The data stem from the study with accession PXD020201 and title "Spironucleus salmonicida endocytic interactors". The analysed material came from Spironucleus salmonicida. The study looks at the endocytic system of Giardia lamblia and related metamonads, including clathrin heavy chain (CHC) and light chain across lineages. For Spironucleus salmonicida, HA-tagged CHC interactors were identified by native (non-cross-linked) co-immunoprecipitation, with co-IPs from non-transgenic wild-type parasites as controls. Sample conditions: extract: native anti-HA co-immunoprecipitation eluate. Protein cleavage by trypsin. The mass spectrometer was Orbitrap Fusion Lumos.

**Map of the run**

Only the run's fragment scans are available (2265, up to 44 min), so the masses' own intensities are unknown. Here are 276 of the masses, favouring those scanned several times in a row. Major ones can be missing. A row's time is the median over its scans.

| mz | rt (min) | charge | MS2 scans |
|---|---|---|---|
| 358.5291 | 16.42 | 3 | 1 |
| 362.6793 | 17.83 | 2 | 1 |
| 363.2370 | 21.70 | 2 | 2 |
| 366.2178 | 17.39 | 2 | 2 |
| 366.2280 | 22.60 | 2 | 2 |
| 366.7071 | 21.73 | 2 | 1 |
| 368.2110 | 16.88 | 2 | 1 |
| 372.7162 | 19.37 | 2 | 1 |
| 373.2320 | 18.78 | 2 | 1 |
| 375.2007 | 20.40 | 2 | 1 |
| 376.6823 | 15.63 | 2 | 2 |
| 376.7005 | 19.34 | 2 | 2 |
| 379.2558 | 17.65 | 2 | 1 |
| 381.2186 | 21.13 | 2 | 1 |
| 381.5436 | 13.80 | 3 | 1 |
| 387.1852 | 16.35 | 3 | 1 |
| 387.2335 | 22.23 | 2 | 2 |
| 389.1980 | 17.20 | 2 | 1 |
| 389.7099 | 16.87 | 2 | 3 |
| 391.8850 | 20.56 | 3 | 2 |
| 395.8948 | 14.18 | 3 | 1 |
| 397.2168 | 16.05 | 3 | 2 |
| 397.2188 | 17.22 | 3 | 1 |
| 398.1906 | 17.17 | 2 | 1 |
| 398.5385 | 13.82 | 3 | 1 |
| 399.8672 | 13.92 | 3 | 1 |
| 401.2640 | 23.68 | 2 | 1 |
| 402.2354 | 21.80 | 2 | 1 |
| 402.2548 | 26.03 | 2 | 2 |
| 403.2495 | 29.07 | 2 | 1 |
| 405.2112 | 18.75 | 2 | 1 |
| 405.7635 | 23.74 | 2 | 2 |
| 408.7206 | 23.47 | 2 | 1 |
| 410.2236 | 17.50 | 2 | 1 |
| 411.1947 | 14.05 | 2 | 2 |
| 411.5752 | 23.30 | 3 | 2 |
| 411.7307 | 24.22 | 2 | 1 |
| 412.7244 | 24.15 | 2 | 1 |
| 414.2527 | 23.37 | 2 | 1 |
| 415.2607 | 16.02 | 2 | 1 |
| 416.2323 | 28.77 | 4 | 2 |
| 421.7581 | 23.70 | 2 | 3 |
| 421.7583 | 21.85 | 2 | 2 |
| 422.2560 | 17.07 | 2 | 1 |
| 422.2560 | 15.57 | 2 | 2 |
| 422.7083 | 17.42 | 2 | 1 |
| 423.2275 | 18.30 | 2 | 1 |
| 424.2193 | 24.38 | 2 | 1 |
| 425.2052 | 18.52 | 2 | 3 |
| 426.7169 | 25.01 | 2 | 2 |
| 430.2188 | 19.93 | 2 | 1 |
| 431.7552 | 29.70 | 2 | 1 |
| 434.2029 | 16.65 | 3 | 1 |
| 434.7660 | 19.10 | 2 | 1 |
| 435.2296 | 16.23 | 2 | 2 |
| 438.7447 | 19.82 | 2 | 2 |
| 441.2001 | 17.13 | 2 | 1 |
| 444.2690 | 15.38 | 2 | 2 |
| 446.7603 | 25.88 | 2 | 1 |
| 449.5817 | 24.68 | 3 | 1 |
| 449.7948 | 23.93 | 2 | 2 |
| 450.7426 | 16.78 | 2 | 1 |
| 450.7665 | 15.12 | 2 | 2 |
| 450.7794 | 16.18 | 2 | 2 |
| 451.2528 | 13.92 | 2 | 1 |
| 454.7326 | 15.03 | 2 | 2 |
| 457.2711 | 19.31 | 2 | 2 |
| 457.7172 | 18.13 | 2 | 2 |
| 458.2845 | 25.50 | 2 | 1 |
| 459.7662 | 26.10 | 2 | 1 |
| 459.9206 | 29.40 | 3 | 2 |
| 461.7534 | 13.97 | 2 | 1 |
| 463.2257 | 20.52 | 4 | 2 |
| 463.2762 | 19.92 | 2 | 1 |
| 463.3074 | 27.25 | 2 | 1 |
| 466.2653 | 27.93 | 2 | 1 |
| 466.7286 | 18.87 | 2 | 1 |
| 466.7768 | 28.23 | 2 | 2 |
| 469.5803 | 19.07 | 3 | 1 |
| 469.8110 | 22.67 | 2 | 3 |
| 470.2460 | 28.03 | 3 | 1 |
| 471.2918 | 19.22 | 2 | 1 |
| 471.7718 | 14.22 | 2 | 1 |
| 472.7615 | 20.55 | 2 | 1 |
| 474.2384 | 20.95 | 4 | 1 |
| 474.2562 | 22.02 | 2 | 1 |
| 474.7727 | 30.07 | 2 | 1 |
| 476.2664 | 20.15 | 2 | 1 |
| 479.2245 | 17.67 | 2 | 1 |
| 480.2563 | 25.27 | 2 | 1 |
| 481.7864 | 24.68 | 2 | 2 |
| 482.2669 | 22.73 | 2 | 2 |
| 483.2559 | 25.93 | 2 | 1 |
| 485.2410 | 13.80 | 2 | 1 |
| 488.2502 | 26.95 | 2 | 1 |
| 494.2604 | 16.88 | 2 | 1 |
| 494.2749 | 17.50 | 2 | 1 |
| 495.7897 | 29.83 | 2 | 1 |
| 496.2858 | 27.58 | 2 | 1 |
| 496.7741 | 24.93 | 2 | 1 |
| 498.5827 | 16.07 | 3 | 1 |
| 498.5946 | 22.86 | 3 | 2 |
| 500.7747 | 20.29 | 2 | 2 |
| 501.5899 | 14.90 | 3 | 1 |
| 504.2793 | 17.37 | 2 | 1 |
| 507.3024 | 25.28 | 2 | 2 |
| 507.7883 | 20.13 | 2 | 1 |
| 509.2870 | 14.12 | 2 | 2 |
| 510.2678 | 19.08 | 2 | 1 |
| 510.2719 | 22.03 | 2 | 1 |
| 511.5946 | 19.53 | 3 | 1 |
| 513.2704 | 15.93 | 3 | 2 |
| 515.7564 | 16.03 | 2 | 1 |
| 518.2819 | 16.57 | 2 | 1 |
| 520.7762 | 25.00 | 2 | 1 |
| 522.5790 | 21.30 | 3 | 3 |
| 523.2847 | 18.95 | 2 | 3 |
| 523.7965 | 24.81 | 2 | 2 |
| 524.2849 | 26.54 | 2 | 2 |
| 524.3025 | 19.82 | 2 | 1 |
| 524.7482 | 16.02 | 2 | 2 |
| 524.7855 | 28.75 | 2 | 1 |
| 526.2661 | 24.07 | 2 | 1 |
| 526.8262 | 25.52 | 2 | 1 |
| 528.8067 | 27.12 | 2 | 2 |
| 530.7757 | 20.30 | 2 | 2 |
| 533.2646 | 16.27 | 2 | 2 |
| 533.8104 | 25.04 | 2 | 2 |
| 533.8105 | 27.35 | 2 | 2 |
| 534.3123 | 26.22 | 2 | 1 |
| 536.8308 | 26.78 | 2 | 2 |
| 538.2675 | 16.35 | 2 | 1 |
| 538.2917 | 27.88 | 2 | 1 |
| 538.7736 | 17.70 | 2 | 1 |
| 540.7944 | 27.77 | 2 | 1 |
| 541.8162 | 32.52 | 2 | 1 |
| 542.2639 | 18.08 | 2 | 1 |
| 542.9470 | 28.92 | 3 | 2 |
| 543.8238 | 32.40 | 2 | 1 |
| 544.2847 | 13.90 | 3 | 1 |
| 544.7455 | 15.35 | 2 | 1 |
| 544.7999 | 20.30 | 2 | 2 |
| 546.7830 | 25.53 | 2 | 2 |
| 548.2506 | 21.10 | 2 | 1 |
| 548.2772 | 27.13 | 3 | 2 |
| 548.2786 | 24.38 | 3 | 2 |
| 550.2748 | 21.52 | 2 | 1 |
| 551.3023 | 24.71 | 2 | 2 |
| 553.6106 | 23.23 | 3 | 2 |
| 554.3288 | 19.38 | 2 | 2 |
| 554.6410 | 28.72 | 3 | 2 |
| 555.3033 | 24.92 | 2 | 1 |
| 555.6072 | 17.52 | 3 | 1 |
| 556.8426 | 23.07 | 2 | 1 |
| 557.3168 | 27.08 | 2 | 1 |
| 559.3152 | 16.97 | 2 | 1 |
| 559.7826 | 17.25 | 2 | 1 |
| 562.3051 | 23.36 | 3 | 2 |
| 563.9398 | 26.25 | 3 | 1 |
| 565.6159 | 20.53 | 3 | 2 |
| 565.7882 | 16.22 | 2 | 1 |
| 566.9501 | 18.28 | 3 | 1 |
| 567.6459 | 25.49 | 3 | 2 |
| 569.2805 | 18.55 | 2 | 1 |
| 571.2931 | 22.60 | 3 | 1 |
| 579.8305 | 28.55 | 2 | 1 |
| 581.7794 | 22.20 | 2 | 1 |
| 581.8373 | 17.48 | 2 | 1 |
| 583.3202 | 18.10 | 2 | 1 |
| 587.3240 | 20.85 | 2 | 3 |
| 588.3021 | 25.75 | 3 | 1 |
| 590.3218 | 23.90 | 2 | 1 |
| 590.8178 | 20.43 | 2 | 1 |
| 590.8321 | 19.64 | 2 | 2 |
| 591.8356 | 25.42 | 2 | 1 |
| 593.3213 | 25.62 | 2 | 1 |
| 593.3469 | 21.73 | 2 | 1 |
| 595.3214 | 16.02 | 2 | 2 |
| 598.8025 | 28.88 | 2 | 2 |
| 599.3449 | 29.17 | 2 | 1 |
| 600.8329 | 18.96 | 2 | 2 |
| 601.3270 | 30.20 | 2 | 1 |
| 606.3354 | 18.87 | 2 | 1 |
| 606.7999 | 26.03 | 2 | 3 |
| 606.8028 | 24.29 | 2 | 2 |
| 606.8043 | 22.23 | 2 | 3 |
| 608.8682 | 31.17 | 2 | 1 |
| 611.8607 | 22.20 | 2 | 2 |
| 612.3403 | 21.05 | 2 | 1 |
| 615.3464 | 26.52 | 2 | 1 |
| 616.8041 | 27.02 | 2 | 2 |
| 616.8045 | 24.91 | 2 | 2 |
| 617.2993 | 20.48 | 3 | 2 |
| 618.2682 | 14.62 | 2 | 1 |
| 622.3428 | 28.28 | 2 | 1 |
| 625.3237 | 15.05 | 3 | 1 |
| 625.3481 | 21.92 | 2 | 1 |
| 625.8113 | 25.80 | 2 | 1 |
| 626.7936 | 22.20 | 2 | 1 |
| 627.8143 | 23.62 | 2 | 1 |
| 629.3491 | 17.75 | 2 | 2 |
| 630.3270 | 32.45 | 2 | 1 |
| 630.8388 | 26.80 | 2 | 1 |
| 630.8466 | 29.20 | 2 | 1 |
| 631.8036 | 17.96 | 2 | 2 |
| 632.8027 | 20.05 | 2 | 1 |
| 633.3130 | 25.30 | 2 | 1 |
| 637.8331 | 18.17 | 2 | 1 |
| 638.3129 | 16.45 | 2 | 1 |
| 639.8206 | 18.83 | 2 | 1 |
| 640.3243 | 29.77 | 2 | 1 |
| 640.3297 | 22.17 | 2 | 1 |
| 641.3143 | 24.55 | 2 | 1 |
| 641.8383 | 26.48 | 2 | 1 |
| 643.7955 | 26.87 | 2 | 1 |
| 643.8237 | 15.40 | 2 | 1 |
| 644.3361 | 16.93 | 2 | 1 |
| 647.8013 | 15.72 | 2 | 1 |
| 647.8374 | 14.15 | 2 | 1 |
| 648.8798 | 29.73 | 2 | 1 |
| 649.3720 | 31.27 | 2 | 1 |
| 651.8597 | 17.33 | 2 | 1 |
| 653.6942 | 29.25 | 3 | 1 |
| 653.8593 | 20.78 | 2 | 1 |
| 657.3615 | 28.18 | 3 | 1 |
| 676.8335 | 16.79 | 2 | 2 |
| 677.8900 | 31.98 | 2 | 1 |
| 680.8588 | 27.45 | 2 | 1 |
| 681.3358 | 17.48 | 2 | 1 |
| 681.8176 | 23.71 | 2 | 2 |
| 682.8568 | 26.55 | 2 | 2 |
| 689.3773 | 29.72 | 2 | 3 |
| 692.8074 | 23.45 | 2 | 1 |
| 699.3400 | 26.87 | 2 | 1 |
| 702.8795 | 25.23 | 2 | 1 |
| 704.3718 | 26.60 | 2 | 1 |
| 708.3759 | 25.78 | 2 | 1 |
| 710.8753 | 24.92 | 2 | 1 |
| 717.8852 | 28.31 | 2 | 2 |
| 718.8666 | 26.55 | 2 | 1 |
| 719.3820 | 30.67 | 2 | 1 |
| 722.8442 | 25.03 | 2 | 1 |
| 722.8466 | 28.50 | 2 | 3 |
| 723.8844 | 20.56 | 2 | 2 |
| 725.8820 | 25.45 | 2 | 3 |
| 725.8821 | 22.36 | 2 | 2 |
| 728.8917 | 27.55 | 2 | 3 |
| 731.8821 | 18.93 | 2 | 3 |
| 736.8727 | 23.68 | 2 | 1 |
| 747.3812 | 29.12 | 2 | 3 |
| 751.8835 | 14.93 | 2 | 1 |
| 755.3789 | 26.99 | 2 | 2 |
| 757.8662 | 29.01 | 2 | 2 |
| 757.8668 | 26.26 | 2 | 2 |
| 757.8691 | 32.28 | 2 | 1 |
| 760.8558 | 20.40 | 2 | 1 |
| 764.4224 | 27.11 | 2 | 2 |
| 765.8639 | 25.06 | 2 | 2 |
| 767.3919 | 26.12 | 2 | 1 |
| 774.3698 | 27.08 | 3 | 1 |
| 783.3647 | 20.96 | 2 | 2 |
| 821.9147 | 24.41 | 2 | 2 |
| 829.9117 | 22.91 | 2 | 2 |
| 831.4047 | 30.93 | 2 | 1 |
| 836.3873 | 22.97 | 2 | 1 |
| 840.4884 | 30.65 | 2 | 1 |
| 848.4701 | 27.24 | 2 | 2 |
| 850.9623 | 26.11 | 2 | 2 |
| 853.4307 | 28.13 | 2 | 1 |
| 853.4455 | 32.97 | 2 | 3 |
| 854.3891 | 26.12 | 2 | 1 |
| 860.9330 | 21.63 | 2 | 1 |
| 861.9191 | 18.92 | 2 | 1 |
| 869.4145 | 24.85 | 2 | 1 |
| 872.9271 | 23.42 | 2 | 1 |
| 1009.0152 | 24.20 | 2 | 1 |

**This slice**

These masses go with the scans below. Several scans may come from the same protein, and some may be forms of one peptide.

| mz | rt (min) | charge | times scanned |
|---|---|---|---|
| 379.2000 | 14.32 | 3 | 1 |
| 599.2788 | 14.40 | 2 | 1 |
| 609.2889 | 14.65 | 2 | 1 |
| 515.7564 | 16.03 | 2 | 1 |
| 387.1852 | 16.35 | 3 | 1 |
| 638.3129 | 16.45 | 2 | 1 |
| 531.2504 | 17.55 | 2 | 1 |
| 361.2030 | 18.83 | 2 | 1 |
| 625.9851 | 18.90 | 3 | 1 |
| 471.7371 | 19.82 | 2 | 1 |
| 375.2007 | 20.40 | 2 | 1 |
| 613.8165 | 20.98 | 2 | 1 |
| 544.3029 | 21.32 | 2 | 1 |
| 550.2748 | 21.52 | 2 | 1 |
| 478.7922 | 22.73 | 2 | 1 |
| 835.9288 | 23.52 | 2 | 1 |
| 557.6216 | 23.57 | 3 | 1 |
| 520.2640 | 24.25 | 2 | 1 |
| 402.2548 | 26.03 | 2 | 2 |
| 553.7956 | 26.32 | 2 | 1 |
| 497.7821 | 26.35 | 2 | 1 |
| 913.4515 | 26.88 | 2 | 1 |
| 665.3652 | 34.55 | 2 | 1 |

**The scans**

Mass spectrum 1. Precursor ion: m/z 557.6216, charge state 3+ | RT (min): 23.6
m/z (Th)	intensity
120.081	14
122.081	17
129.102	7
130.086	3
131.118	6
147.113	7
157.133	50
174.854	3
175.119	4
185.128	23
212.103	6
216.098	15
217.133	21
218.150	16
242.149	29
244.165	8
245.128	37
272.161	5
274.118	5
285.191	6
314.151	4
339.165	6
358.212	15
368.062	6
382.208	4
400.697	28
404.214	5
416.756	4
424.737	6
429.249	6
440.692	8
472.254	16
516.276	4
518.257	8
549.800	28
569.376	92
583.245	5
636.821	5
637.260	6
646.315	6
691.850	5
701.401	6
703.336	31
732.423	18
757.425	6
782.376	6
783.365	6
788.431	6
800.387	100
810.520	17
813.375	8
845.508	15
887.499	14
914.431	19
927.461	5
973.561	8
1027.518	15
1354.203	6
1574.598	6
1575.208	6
First choice: AISQPFINPGQNGEAK
P(correct): 99%
Protein: Uncharacterized protein (SS50377_18315, V6LMQ9)
Assignments: 147.113 [y1], 218.150 [y2], 404.214 [y4], 518.257 [y5], 646.315 [y6], 703.336 [y7], 800.387 [y8], 400.697 [y8 2+], 914.431 [y9], 1027.518 [y10], 185.128 [b2], 272.161 [b3], 757.425 [b7], 129.102 [y1-H2O], 130.086 [y1-NH3], 782.376 [y8-H2O], 783.365 [y8-NH3], 382.208 [b4-H2O], 157.133 [a2], 244.165 [a3], 212.103 [int. NP], 216.098 [int. SQ], 217.133 [int. PF-CO], 245.128 [int. PF], 358.212 [int. PFI], 472.254 [int. PFIN], 583.245 [int. PGQNGE], 120.081 [imm. F]

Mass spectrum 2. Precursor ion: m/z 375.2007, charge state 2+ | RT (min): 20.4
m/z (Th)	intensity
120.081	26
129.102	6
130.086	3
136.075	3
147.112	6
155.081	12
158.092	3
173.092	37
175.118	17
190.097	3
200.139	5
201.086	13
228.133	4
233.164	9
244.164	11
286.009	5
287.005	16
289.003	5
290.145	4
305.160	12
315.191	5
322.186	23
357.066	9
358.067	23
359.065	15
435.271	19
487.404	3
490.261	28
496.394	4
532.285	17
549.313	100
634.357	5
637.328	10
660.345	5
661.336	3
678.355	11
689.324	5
First choice: not identified

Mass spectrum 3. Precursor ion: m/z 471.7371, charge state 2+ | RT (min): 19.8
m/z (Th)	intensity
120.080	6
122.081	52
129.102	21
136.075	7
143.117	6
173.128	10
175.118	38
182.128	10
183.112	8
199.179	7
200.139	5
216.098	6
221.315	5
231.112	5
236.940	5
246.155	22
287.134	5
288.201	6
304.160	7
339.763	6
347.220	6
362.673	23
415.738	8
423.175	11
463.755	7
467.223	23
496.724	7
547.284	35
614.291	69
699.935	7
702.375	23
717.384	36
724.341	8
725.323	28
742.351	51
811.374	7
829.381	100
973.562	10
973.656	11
First choice: LSQFYER
P(correct): 99%
Protein: H(+)-transporting two-sector ATPase (SS50377_11106, V6LVP9)
Assignments: 175.118 [y1], 304.160 [y2], 467.223 [y3], 614.291 [y4], 742.351 [y5], 829.381 [y6], 287.134 [y2-NH3], 724.341 [y5-H2O], 725.323 [y5-NH3], 362.673 [y5-H2O 2+], 811.374 [y6-H2O], 183.112 [b2-H2O], 173.128 [a2], 216.098 [int. SQ], 120.080 [imm. F], 136.075 [imm. Y]

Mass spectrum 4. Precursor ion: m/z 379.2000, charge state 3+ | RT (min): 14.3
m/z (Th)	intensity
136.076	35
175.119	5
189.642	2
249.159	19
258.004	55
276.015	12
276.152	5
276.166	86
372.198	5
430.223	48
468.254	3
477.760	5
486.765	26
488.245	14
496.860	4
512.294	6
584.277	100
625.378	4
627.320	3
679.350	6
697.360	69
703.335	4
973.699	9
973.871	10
First choice: YLSQRPDTR
P(correct): 99%
Protein: Uncharacterized protein (SS50377_21765, A0A9P8LXS4)
Assignments: 175.119 [y1], 276.166 [y2], 488.245 [y4], 430.223 [y7 2+], 486.765 [y8 2+], 627.320 [y5-NH3], 477.760 [y8-H2O 2+], 249.159 [a2], 372.198 [int. SQR], 136.076 [imm. Y]

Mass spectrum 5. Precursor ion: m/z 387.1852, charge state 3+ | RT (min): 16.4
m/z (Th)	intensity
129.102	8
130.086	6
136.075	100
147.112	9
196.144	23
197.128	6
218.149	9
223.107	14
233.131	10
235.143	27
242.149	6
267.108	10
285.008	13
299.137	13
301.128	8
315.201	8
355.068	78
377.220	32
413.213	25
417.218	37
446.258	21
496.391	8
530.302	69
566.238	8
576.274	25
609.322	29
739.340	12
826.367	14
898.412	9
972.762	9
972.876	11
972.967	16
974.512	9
First choice: YVASYYHEK
P(correct): 95%
Protein: Uncharacterized protein (SS50377_18315, V6LMQ9)
Assignments: 147.112 [y1], 413.213 [y3], 576.274 [y4], 739.340 [y5], 826.367 [y6], 129.102 [y1-H2O], 130.086 [y1-NH3], 235.143 [a2], 136.075 [imm. Y]

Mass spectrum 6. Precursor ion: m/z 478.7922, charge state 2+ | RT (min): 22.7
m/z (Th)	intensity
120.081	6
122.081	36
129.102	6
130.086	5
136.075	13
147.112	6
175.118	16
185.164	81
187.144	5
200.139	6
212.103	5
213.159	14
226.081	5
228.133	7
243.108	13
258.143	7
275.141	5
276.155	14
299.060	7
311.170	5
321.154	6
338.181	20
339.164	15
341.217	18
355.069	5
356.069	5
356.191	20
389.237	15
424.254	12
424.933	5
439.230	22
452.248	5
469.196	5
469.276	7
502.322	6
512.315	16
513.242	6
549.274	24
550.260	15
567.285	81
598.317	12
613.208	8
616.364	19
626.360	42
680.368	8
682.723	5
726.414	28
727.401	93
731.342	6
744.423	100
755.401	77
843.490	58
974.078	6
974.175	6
First choice: IVQNLLEK
P(correct): 99%
Protein: Heat shock protein 90 (SS50377_11929, V6LTH4)
Assignments: 147.112 [y1], 276.155 [y2], 389.237 [y3], 502.322 [y4], 616.364 [y5], 744.423 [y6], 843.490 [y7], 213.159 [b2], 341.217 [b3], 129.102 [y1-H2O], 130.086 [y1-NH3], 258.143 [y2-H2O], 726.414 [y6-H2O], 727.401 [y6-NH3], 185.164 [a2], 200.139 [int. VQ-CO], 228.133 [int. VQ], 243.108 [int. QN], 356.191 [int. QNL], 469.276 [int. QNLL]

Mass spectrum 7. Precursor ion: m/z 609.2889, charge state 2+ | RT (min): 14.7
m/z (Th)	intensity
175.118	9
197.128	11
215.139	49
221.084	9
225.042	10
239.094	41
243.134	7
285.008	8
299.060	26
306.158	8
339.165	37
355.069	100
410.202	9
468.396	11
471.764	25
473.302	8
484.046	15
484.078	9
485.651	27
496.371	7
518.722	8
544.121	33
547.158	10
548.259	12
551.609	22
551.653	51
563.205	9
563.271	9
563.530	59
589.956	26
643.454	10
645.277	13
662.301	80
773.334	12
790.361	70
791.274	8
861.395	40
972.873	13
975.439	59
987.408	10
First choice: EINAQNNQMR
P(correct): 99%
Protein: Uncharacterized protein (SS50377_18315, V6LMQ9)
Assignments: 175.118 [y1], 306.158 [y2], 548.259 [y4], 662.301 [y5], 790.361 [y6], 861.395 [y7], 975.439 [y8], 243.134 [b2], 645.277 [y5-NH3], 773.334 [y6-NH3], 339.165 [b3-H2O], 410.202 [b4-H2O], 215.139 [a2]

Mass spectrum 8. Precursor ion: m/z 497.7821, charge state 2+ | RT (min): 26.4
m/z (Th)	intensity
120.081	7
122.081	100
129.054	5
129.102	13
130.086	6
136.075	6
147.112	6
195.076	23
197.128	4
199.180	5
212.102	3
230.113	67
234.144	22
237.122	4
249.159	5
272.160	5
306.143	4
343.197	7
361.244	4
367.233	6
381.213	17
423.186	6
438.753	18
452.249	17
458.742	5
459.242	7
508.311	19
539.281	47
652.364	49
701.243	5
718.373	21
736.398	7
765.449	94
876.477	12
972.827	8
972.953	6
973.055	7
First choice: TQLLSAFSK
P(correct): 99%
Protein: Uncharacterized protein (SS50377_18315, V6LMQ9)
Assignments: 147.112 [y1], 234.144 [y2], 381.213 [y3], 452.249 [y4], 539.281 [y5], 652.364 [y6], 765.449 [y7], 230.113 [b2], 343.197 [b3], 129.102 [y1-H2O], 130.086 [y1-NH3], 876.477 [y8-NH3], 212.102 [b2-H2O], 272.160 [int. LSA], 306.143 [int. SAF], 120.081 [imm. F]

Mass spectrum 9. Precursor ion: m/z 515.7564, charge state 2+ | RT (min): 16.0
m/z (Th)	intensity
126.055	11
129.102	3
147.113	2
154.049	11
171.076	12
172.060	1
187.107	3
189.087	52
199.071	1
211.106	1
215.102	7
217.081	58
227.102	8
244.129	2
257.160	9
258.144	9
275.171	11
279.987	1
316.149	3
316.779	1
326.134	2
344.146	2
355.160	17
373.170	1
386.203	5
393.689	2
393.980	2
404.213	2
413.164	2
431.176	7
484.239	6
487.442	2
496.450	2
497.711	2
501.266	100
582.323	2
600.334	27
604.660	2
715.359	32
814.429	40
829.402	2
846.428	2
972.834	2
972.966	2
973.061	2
First choice: SEVDVPEQK
P(correct): 99%
Protein: Central repeat-containing protein (SS50377_21536, A0A9P8LWS0)
Assignments: 147.113 [y1], 275.171 [y2], 404.213 [y3], 501.266 [y4], 600.334 [y5], 715.359 [y6], 814.429 [y7], 217.081 [b2], 316.149 [b3], 431.176 [b4], 129.102 [y1-H2O], 257.160 [y2-H2O], 258.144 [y2-NH3], 386.203 [y3-H2O], 484.239 [y4-NH3], 582.323 [y5-H2O], 199.071 [b2-H2O], 413.164 [b4-H2O], 189.087 [a2], 187.107 [int. VD-CO], 215.102 [int. VD], 227.102 [int. PE], 326.134 [int. EVD-H2O], 344.146 [int. EVD], 355.160 [int. PEQ]

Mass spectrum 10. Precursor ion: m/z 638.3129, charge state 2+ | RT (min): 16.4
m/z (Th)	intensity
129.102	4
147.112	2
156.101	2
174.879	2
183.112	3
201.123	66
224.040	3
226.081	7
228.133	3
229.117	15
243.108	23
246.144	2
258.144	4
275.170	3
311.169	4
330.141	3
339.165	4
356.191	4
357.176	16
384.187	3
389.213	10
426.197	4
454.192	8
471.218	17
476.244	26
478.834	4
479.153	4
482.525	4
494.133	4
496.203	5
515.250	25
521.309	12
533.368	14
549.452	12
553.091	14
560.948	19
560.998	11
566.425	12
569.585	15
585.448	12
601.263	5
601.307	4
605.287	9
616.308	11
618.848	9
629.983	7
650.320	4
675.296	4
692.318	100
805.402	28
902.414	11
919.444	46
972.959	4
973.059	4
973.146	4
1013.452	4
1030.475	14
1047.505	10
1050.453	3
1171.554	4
First choice: DIQNISESNQK
P(correct): 99%
Protein: Uncharacterized protein (SS50377_18315, V6LMQ9)
Assignments: 147.112 [y1], 275.170 [y2], 389.213 [y3], 476.244 [y4], 605.287 [y5], 692.318 [y6], 805.402 [y7], 919.444 [y8], 1047.505 [y9], 229.117 [b2], 357.176 [b3], 471.218 [b4], 129.102 [y1-H2O], 258.144 [y2-NH3], 675.296 [y6-NH3], 902.414 [y8-NH3], 1030.475 [y9-NH3], 515.250 [y9-H2O 2+], 339.165 [b3-H2O], 454.192 [b4-NH3], 201.123 [a2], 228.133 [int. NI], 243.108 [int. QN], 330.141 [int. SNQ], 356.191 [int. IQN]

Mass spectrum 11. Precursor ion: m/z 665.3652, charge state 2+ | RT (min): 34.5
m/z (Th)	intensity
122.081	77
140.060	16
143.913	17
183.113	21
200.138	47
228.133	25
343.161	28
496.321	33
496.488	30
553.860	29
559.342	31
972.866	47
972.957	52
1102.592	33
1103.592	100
First choice: NLDLDSIIAEVK
P(correct): 70%
Protein: Keratin, type II cytoskeletal 2 epidermal (KRT2, P35908, Homo sapiens) (or a close relative), a common contaminant, if the peptide is right
Assignments: 559.342 [y5], 1102.592 [y10], 228.133 [b2], 343.161 [b3], 200.138 [a2]

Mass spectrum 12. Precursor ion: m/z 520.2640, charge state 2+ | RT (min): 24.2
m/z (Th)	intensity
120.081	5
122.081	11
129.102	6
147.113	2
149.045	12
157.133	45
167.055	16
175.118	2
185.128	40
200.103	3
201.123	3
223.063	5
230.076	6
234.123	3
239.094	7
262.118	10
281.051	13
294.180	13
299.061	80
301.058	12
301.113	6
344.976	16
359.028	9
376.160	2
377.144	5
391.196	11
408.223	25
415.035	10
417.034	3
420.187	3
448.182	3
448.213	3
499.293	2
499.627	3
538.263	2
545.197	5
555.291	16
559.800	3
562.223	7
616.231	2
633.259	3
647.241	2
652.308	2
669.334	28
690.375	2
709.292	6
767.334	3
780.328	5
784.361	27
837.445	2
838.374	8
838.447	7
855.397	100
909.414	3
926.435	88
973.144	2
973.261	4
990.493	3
First choice: IAADNFNFK
P(correct): 99%
Protein: Uncharacterized protein (SS50377_18315, V6LMQ9)
Assignments: 147.113 [y1], 294.180 [y2], 408.223 [y3], 555.291 [y4], 669.334 [y5], 784.361 [y6], 855.397 [y7], 926.435 [y8], 185.128 [b2], 129.102 [y1-H2O], 391.196 [y3-NH3], 538.263 [y4-NH3], 652.308 [y5-NH3], 767.334 [y6-NH3], 838.374 [y7-NH3], 909.414 [y8-NH3], 157.133 [a2], 230.076 [int. DN], 234.123 [int. NF-CO], 262.118 [int. NF], 301.113 [int. ADN], 376.160 [int. NFN], 377.144 [int. DNF], 448.182 [int. ADNF], 120.081 [imm. F]

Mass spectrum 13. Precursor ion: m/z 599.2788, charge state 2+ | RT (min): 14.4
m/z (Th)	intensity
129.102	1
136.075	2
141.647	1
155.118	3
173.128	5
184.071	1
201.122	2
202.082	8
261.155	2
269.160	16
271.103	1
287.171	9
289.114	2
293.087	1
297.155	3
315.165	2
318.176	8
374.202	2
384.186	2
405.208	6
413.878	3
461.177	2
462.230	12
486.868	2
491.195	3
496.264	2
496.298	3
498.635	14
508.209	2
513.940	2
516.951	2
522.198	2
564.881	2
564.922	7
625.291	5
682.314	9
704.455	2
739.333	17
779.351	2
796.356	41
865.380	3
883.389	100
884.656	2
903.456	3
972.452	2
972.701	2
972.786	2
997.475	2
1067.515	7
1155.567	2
First choice: GGSISGGGYGSGGGK
P(correct): 99%
Protein: Keratin, type II cytoskeletal 2 epidermal (KRT2, P35908, Homo sapiens) (or a close relative), a common contaminant
Assignments: 261.155 [y3], 318.176 [y4], 405.208 [y5], 462.230 [y6], 625.291 [y7], 682.314 [y8], 739.333 [y9], 796.356 [y10], 883.389 [y11], 202.082 [b3], 315.165 [b4], 129.102 [y1-H2O], 865.380 [y11-H2O], 184.071 [b3-H2O], 297.155 [b4-H2O], 384.186 [b5-H2O], 287.171 [a4], 173.128 [int. SI-CO], 201.122 [int. SI], 136.075 [imm. Y]

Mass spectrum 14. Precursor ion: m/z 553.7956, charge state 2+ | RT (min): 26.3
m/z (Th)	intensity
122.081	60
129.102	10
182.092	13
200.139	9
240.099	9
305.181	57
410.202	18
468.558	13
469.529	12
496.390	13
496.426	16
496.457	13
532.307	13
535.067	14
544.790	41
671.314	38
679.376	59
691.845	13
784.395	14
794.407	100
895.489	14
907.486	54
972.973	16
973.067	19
First choice: QALDFNITGK
P(correct): 99%
Protein: Uncharacterized protein (SS50377_18315, V6LMQ9)
Assignments: 305.181 [y3], 532.307 [y5], 679.376 [y6], 794.407 [y7], 907.486 [y8], 129.102 [y1-H2O], 182.092 [b2-H2O], 410.202 [b4-H2O], 671.314 [b6-H2O], 784.395 [b7-H2O], 544.790 [prec-H2O 2+]

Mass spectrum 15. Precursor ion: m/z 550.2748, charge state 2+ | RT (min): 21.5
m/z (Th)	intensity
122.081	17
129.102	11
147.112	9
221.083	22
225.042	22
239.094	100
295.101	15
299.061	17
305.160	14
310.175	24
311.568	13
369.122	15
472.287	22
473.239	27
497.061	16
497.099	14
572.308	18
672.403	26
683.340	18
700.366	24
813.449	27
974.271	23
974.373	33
First choice: DGNLQVYYK
P(correct): 99%
Protein: Uncharacterized protein (SS50377_10495, V6M771)
Assignments: 147.112 [y1], 310.175 [y2], 473.239 [y3], 572.308 [y4], 700.366 [y5], 813.449 [y6], 129.102 [y1-H2O], 683.340 [y5-NH3]

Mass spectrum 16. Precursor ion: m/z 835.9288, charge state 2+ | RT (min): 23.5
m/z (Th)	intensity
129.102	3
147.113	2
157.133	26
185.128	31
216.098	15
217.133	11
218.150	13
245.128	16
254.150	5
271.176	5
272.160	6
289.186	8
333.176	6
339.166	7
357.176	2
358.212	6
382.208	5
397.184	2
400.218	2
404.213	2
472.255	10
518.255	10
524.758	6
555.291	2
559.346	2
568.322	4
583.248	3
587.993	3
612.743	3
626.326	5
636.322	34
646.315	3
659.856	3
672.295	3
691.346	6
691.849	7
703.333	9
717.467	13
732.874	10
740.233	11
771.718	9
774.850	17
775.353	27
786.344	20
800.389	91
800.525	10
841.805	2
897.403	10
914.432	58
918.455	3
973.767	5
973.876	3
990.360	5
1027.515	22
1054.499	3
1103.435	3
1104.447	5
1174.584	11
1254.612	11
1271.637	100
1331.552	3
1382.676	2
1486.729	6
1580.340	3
The same neutral mass as scan 1, in a different charge state and at about the same time. The peaks in common include that scan's y2, y4, y5, y6, y7, y8, y9 and y10.
First choice: AISQPFINPGQNGEAK
P(correct): 99%
Protein: Uncharacterized protein (SS50377_18315, V6LMQ9)
Assignments: 147.113 [y1], 218.150 [y2], 404.213 [y4], 518.255 [y5], 646.315 [y6], 703.333 [y7], 800.389 [y8], 914.432 [y9], 1027.515 [y10], 1174.584 [y11], 1271.637 [y12], 636.322 [y12 2+], 1486.729 [y14], 185.128 [b2], 272.160 [b3], 400.218 [b4], 129.102 [y1-H2O], 897.403 [y9-NH3], 1254.612 [y12-NH3], 1382.676 [y13-NH3], 691.346 [y13-H2O 2+], 254.150 [b3-H2O], 382.208 [b4-H2O], 626.326 [b6-H2O], 157.133 [a2], 216.098 [int. SQ], 217.133 [int. PF-CO], 245.128 [int. PF], 358.212 [int. PFI], 397.184 [int. NPGQ], 472.255 [int. PFIN], 583.248 [int. PGQNGE], 691.849 [y13-H2O 2+ 13C]

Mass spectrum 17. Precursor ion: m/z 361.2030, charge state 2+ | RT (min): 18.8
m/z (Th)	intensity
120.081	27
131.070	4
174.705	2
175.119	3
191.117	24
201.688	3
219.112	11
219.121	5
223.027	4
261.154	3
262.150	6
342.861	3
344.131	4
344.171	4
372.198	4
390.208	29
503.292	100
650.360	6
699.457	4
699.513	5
First choice: none found

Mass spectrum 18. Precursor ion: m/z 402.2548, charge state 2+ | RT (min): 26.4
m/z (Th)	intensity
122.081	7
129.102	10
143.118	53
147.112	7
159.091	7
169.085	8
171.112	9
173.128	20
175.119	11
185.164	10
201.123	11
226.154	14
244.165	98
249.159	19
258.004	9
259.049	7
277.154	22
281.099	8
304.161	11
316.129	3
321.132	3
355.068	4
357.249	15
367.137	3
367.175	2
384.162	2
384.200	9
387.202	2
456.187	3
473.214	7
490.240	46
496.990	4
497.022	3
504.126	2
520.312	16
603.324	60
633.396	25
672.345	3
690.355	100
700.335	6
First choice: GIIYIPK
P(correct): 98%
Protein: Heat shock protein 90 (SS50377_11929, V6LTH4)
Assignments: 147.112 [y1], 244.165 [y2], 357.249 [y3], 520.312 [y4], 633.396 [y5], 171.112 [b2], 129.102 [y1-H2O], 226.154 [y2-H2O], 143.118 [a2]

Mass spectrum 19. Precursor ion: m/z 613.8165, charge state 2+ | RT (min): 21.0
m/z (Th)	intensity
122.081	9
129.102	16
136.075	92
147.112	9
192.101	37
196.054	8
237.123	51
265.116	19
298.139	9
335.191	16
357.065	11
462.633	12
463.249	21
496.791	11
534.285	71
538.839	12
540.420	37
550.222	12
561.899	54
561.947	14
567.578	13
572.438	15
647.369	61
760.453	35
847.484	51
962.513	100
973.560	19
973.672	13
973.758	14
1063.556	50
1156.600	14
First choice: YTDSLIAQSTK
P(correct): 99%
Protein: Uncharacterized protein (SS50377_10495, V6M771)
Assignments: 147.112 [y1], 335.191 [y3], 463.249 [y4], 534.285 [y5], 647.369 [y6], 760.453 [y7], 847.484 [y8], 962.513 [y9], 1063.556 [y10], 265.116 [b2], 129.102 [y1-H2O], 237.123 [a2], 136.075 [imm. Y]

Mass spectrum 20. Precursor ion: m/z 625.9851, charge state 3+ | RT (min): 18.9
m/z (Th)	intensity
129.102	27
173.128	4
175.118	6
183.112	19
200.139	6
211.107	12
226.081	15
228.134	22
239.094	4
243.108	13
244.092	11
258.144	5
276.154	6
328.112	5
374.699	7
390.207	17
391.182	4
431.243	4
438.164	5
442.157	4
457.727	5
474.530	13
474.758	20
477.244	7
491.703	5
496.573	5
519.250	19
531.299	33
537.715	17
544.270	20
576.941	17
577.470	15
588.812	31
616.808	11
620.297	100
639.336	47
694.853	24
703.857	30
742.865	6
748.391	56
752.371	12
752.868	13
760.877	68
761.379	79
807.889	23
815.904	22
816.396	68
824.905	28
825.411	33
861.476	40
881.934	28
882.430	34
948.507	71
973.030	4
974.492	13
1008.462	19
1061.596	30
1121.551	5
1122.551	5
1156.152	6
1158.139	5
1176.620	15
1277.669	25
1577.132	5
First choice: LNQNETDLSLKTEQSR
P(correct): 99%
Protein: Uncharacterized protein (SS50377_18315, V6LMQ9)
Assignments: 175.118 [y1], 390.207 [y3], 519.250 [y4], 620.297 [y5], 748.391 [y6], 374.699 [y6 2+], 861.476 [y7], 431.243 [y7 2+], 948.507 [y8], 474.758 [y8 2+], 1061.596 [y9], 531.299 [y9 2+], 1176.620 [y10], 588.812 [y10 2+], 1277.669 [y11], 639.336 [y11 2+], 703.857 [y12 2+], 760.877 [y13 2+], 824.905 [y14 2+], 881.934 [y15 2+], 228.134 [b2], 694.853 [y12-H2O 2+], 752.371 [y13-NH3 2+], 815.904 [y14-H2O 2+], 816.396 [y14-NH3 2+], 211.107 [b2-NH3], 200.139 [a2], 226.081 [int. NE-H2O], 243.108 [int. NQ], 244.092 [int. NE], 752.868 [y13-NH3 2+ 13C], 761.379 [y13 2+ 13C], 825.411 [y14 2+ 13C], 882.430 [y15 2+ 13C]

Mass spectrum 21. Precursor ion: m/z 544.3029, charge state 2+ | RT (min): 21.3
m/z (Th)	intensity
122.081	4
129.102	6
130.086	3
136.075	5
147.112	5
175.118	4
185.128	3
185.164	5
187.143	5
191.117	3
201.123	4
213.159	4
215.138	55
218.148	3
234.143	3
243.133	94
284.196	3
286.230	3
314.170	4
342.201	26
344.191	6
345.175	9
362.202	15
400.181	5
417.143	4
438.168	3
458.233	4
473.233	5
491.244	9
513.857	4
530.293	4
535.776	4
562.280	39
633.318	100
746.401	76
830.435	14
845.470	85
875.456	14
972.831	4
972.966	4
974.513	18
First choice: LEVLAAEQSK
P(correct): 99%
Protein: Central repeat-containing protein (SS50377_21536, A0A9P8LWS0)
Assignments: 147.112 [y1], 234.143 [y2], 362.202 [y3], 491.244 [y4], 562.280 [y5], 633.318 [y6], 746.401 [y7], 845.470 [y8], 974.513 [y9], 243.133 [b2], 342.201 [b3], 129.102 [y1-H2O], 130.086 [y1-NH3], 344.191 [y3-H2O], 345.175 [y3-NH3], 473.233 [y4-H2O], 215.138 [a2], 185.128 [int. LA], 185.164 [int. VL-CO], 213.159 [int. VL], 284.196 [int. VLA], 400.181 [int. AAEQ]

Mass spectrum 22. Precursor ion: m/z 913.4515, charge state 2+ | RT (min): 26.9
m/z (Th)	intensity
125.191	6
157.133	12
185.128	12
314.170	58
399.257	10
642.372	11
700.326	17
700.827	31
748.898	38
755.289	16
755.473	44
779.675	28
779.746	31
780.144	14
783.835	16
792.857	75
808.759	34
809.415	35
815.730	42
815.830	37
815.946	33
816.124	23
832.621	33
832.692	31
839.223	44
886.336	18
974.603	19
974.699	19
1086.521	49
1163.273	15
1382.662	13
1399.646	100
First choice: LAELPSEGGYPSYLSSR
P(correct): 90%
Protein: H(+)-transporting two-sector ATPase (SS50377_11106, V6LVP9)
Assignments: 809.415 [y7], 1086.521 [y10], 1399.646 [y13], 700.326 [y13 2+], 185.128 [b2], 314.170 [b3], 157.133 [a2]

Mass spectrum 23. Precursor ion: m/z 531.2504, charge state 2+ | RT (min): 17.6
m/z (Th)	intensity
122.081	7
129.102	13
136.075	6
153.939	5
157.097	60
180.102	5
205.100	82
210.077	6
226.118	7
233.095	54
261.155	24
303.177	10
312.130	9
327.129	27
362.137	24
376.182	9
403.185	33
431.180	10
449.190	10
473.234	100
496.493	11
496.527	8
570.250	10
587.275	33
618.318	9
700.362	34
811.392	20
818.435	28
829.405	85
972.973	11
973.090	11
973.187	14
First choice: TMEINPDNK
P(correct): 99%
Protein: Heat shock protein 90 (SS50377_11929, V6LTH4)
Assignments: 261.155 [y2], 376.182 [y3], 473.234 [y4], 587.275 [y5], 700.362 [y6], 829.405 [y7], 233.095 [b2], 362.137 [b3], 129.102 [y1-H2O], 570.250 [y5-NH3], 811.392 [y7-H2O], 205.100 [a2], 327.129 [int. NPD]

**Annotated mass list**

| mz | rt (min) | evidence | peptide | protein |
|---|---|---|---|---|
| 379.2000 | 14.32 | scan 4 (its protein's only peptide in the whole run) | YLSQRPDTR | Uncharacterized protein (A0A9P8LXS4) (rests on one peptide) |
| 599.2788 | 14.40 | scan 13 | GGSISGGGYGSGGGK | KRT2 of Homo sapiens (or a close relative), a contaminant |
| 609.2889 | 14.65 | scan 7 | EINAQNNQMR | Uncharacterized protein (V6LMQ9) |
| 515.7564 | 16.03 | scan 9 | SEVDVPEQK | Central repeat-containing protein (A0A9P8LWS0) |
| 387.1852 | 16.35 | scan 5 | YVASYYHEK | Uncharacterized protein (V6LMQ9) |
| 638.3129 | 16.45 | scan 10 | DIQNISESNQK | Uncharacterized protein (V6LMQ9) |
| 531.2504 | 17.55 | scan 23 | TMEINPDNK | Heat shock protein 90 (V6LTH4) |
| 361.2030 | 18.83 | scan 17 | not assigned | - |
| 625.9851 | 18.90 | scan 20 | LNQNETDLSLKTEQSR | Uncharacterized protein (V6LMQ9) |
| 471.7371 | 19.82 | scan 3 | LSQFYER | H(+)-transporting two-sector ATPase (V6LVP9) |
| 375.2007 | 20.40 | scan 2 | not assigned | - |
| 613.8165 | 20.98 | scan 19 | YTDSLIAQSTK | Uncharacterized protein (V6M771) |
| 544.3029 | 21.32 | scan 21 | LEVLAAEQSK | Central repeat-containing protein (A0A9P8LWS0) |
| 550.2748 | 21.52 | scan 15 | DGNLQVYYK | Uncharacterized protein (V6M771) |
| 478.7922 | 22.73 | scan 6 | IVQNLLEK | Heat shock protein 90 (V6LTH4) |
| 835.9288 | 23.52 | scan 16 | AISQPFINPGQNGEAK | Uncharacterized protein (V6LMQ9) |
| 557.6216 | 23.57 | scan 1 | AISQPFINPGQNGEAK | Uncharacterized protein (V6LMQ9) |
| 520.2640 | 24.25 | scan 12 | IAADNFNFK | Uncharacterized protein (V6LMQ9) |
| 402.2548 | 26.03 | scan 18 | GIIYIPK | Heat shock protein 90 (V6LTH4) |
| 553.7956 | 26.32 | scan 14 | QALDFNITGK | Uncharacterized protein (V6LMQ9) |
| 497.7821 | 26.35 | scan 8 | TQLLSAFSK | Uncharacterized protein (V6LMQ9) |
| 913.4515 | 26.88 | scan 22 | LAELPSEGGYPSYLSSR | H(+)-transporting two-sector ATPase (V6LVP9) |
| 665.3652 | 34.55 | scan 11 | NLDLDSIIAEVK (uncertain) | KRT2 of Homo sapiens (or a close relative), a contaminant, if the peptide is right |

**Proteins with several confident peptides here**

- Scans 1, 5, 7, 8, 10, 12, 14, 16 and 20: 8 peptides of Uncharacterized protein (SS50377_18315, V6LMQ9). These scans cover residues 172-181, 526-541, 547-555, 592-600, 681-690, 960-968, 1033-1048 and 1111-1121 of its 1476 residues.
- Scans 3 and 22: 2 peptides of H(+)-transporting two-sector ATPase (SS50377_11106, V6LVP9). These scans cover residues 401-424 of its 642 residues.
- Scans 6, 18 and 23: 3 peptides of Heat shock protein 90 (SS50377_11929, V6LTH4). These scans cover residues 309-315 and 605-621 of its 696 residues.
- Scans 9 and 21: 2 peptides of Central repeat-containing protein (SS50377_21536, A0A9P8LWS0). These scans cover residues 188-196 and 1017-1026 of its 1159 residues.
- Scans 15 and 19: 2 peptides of Uncharacterized protein (SS50377_10495, V6M771). These scans cover residues 1406-1414 and 3078-3088 of its 5438 residues.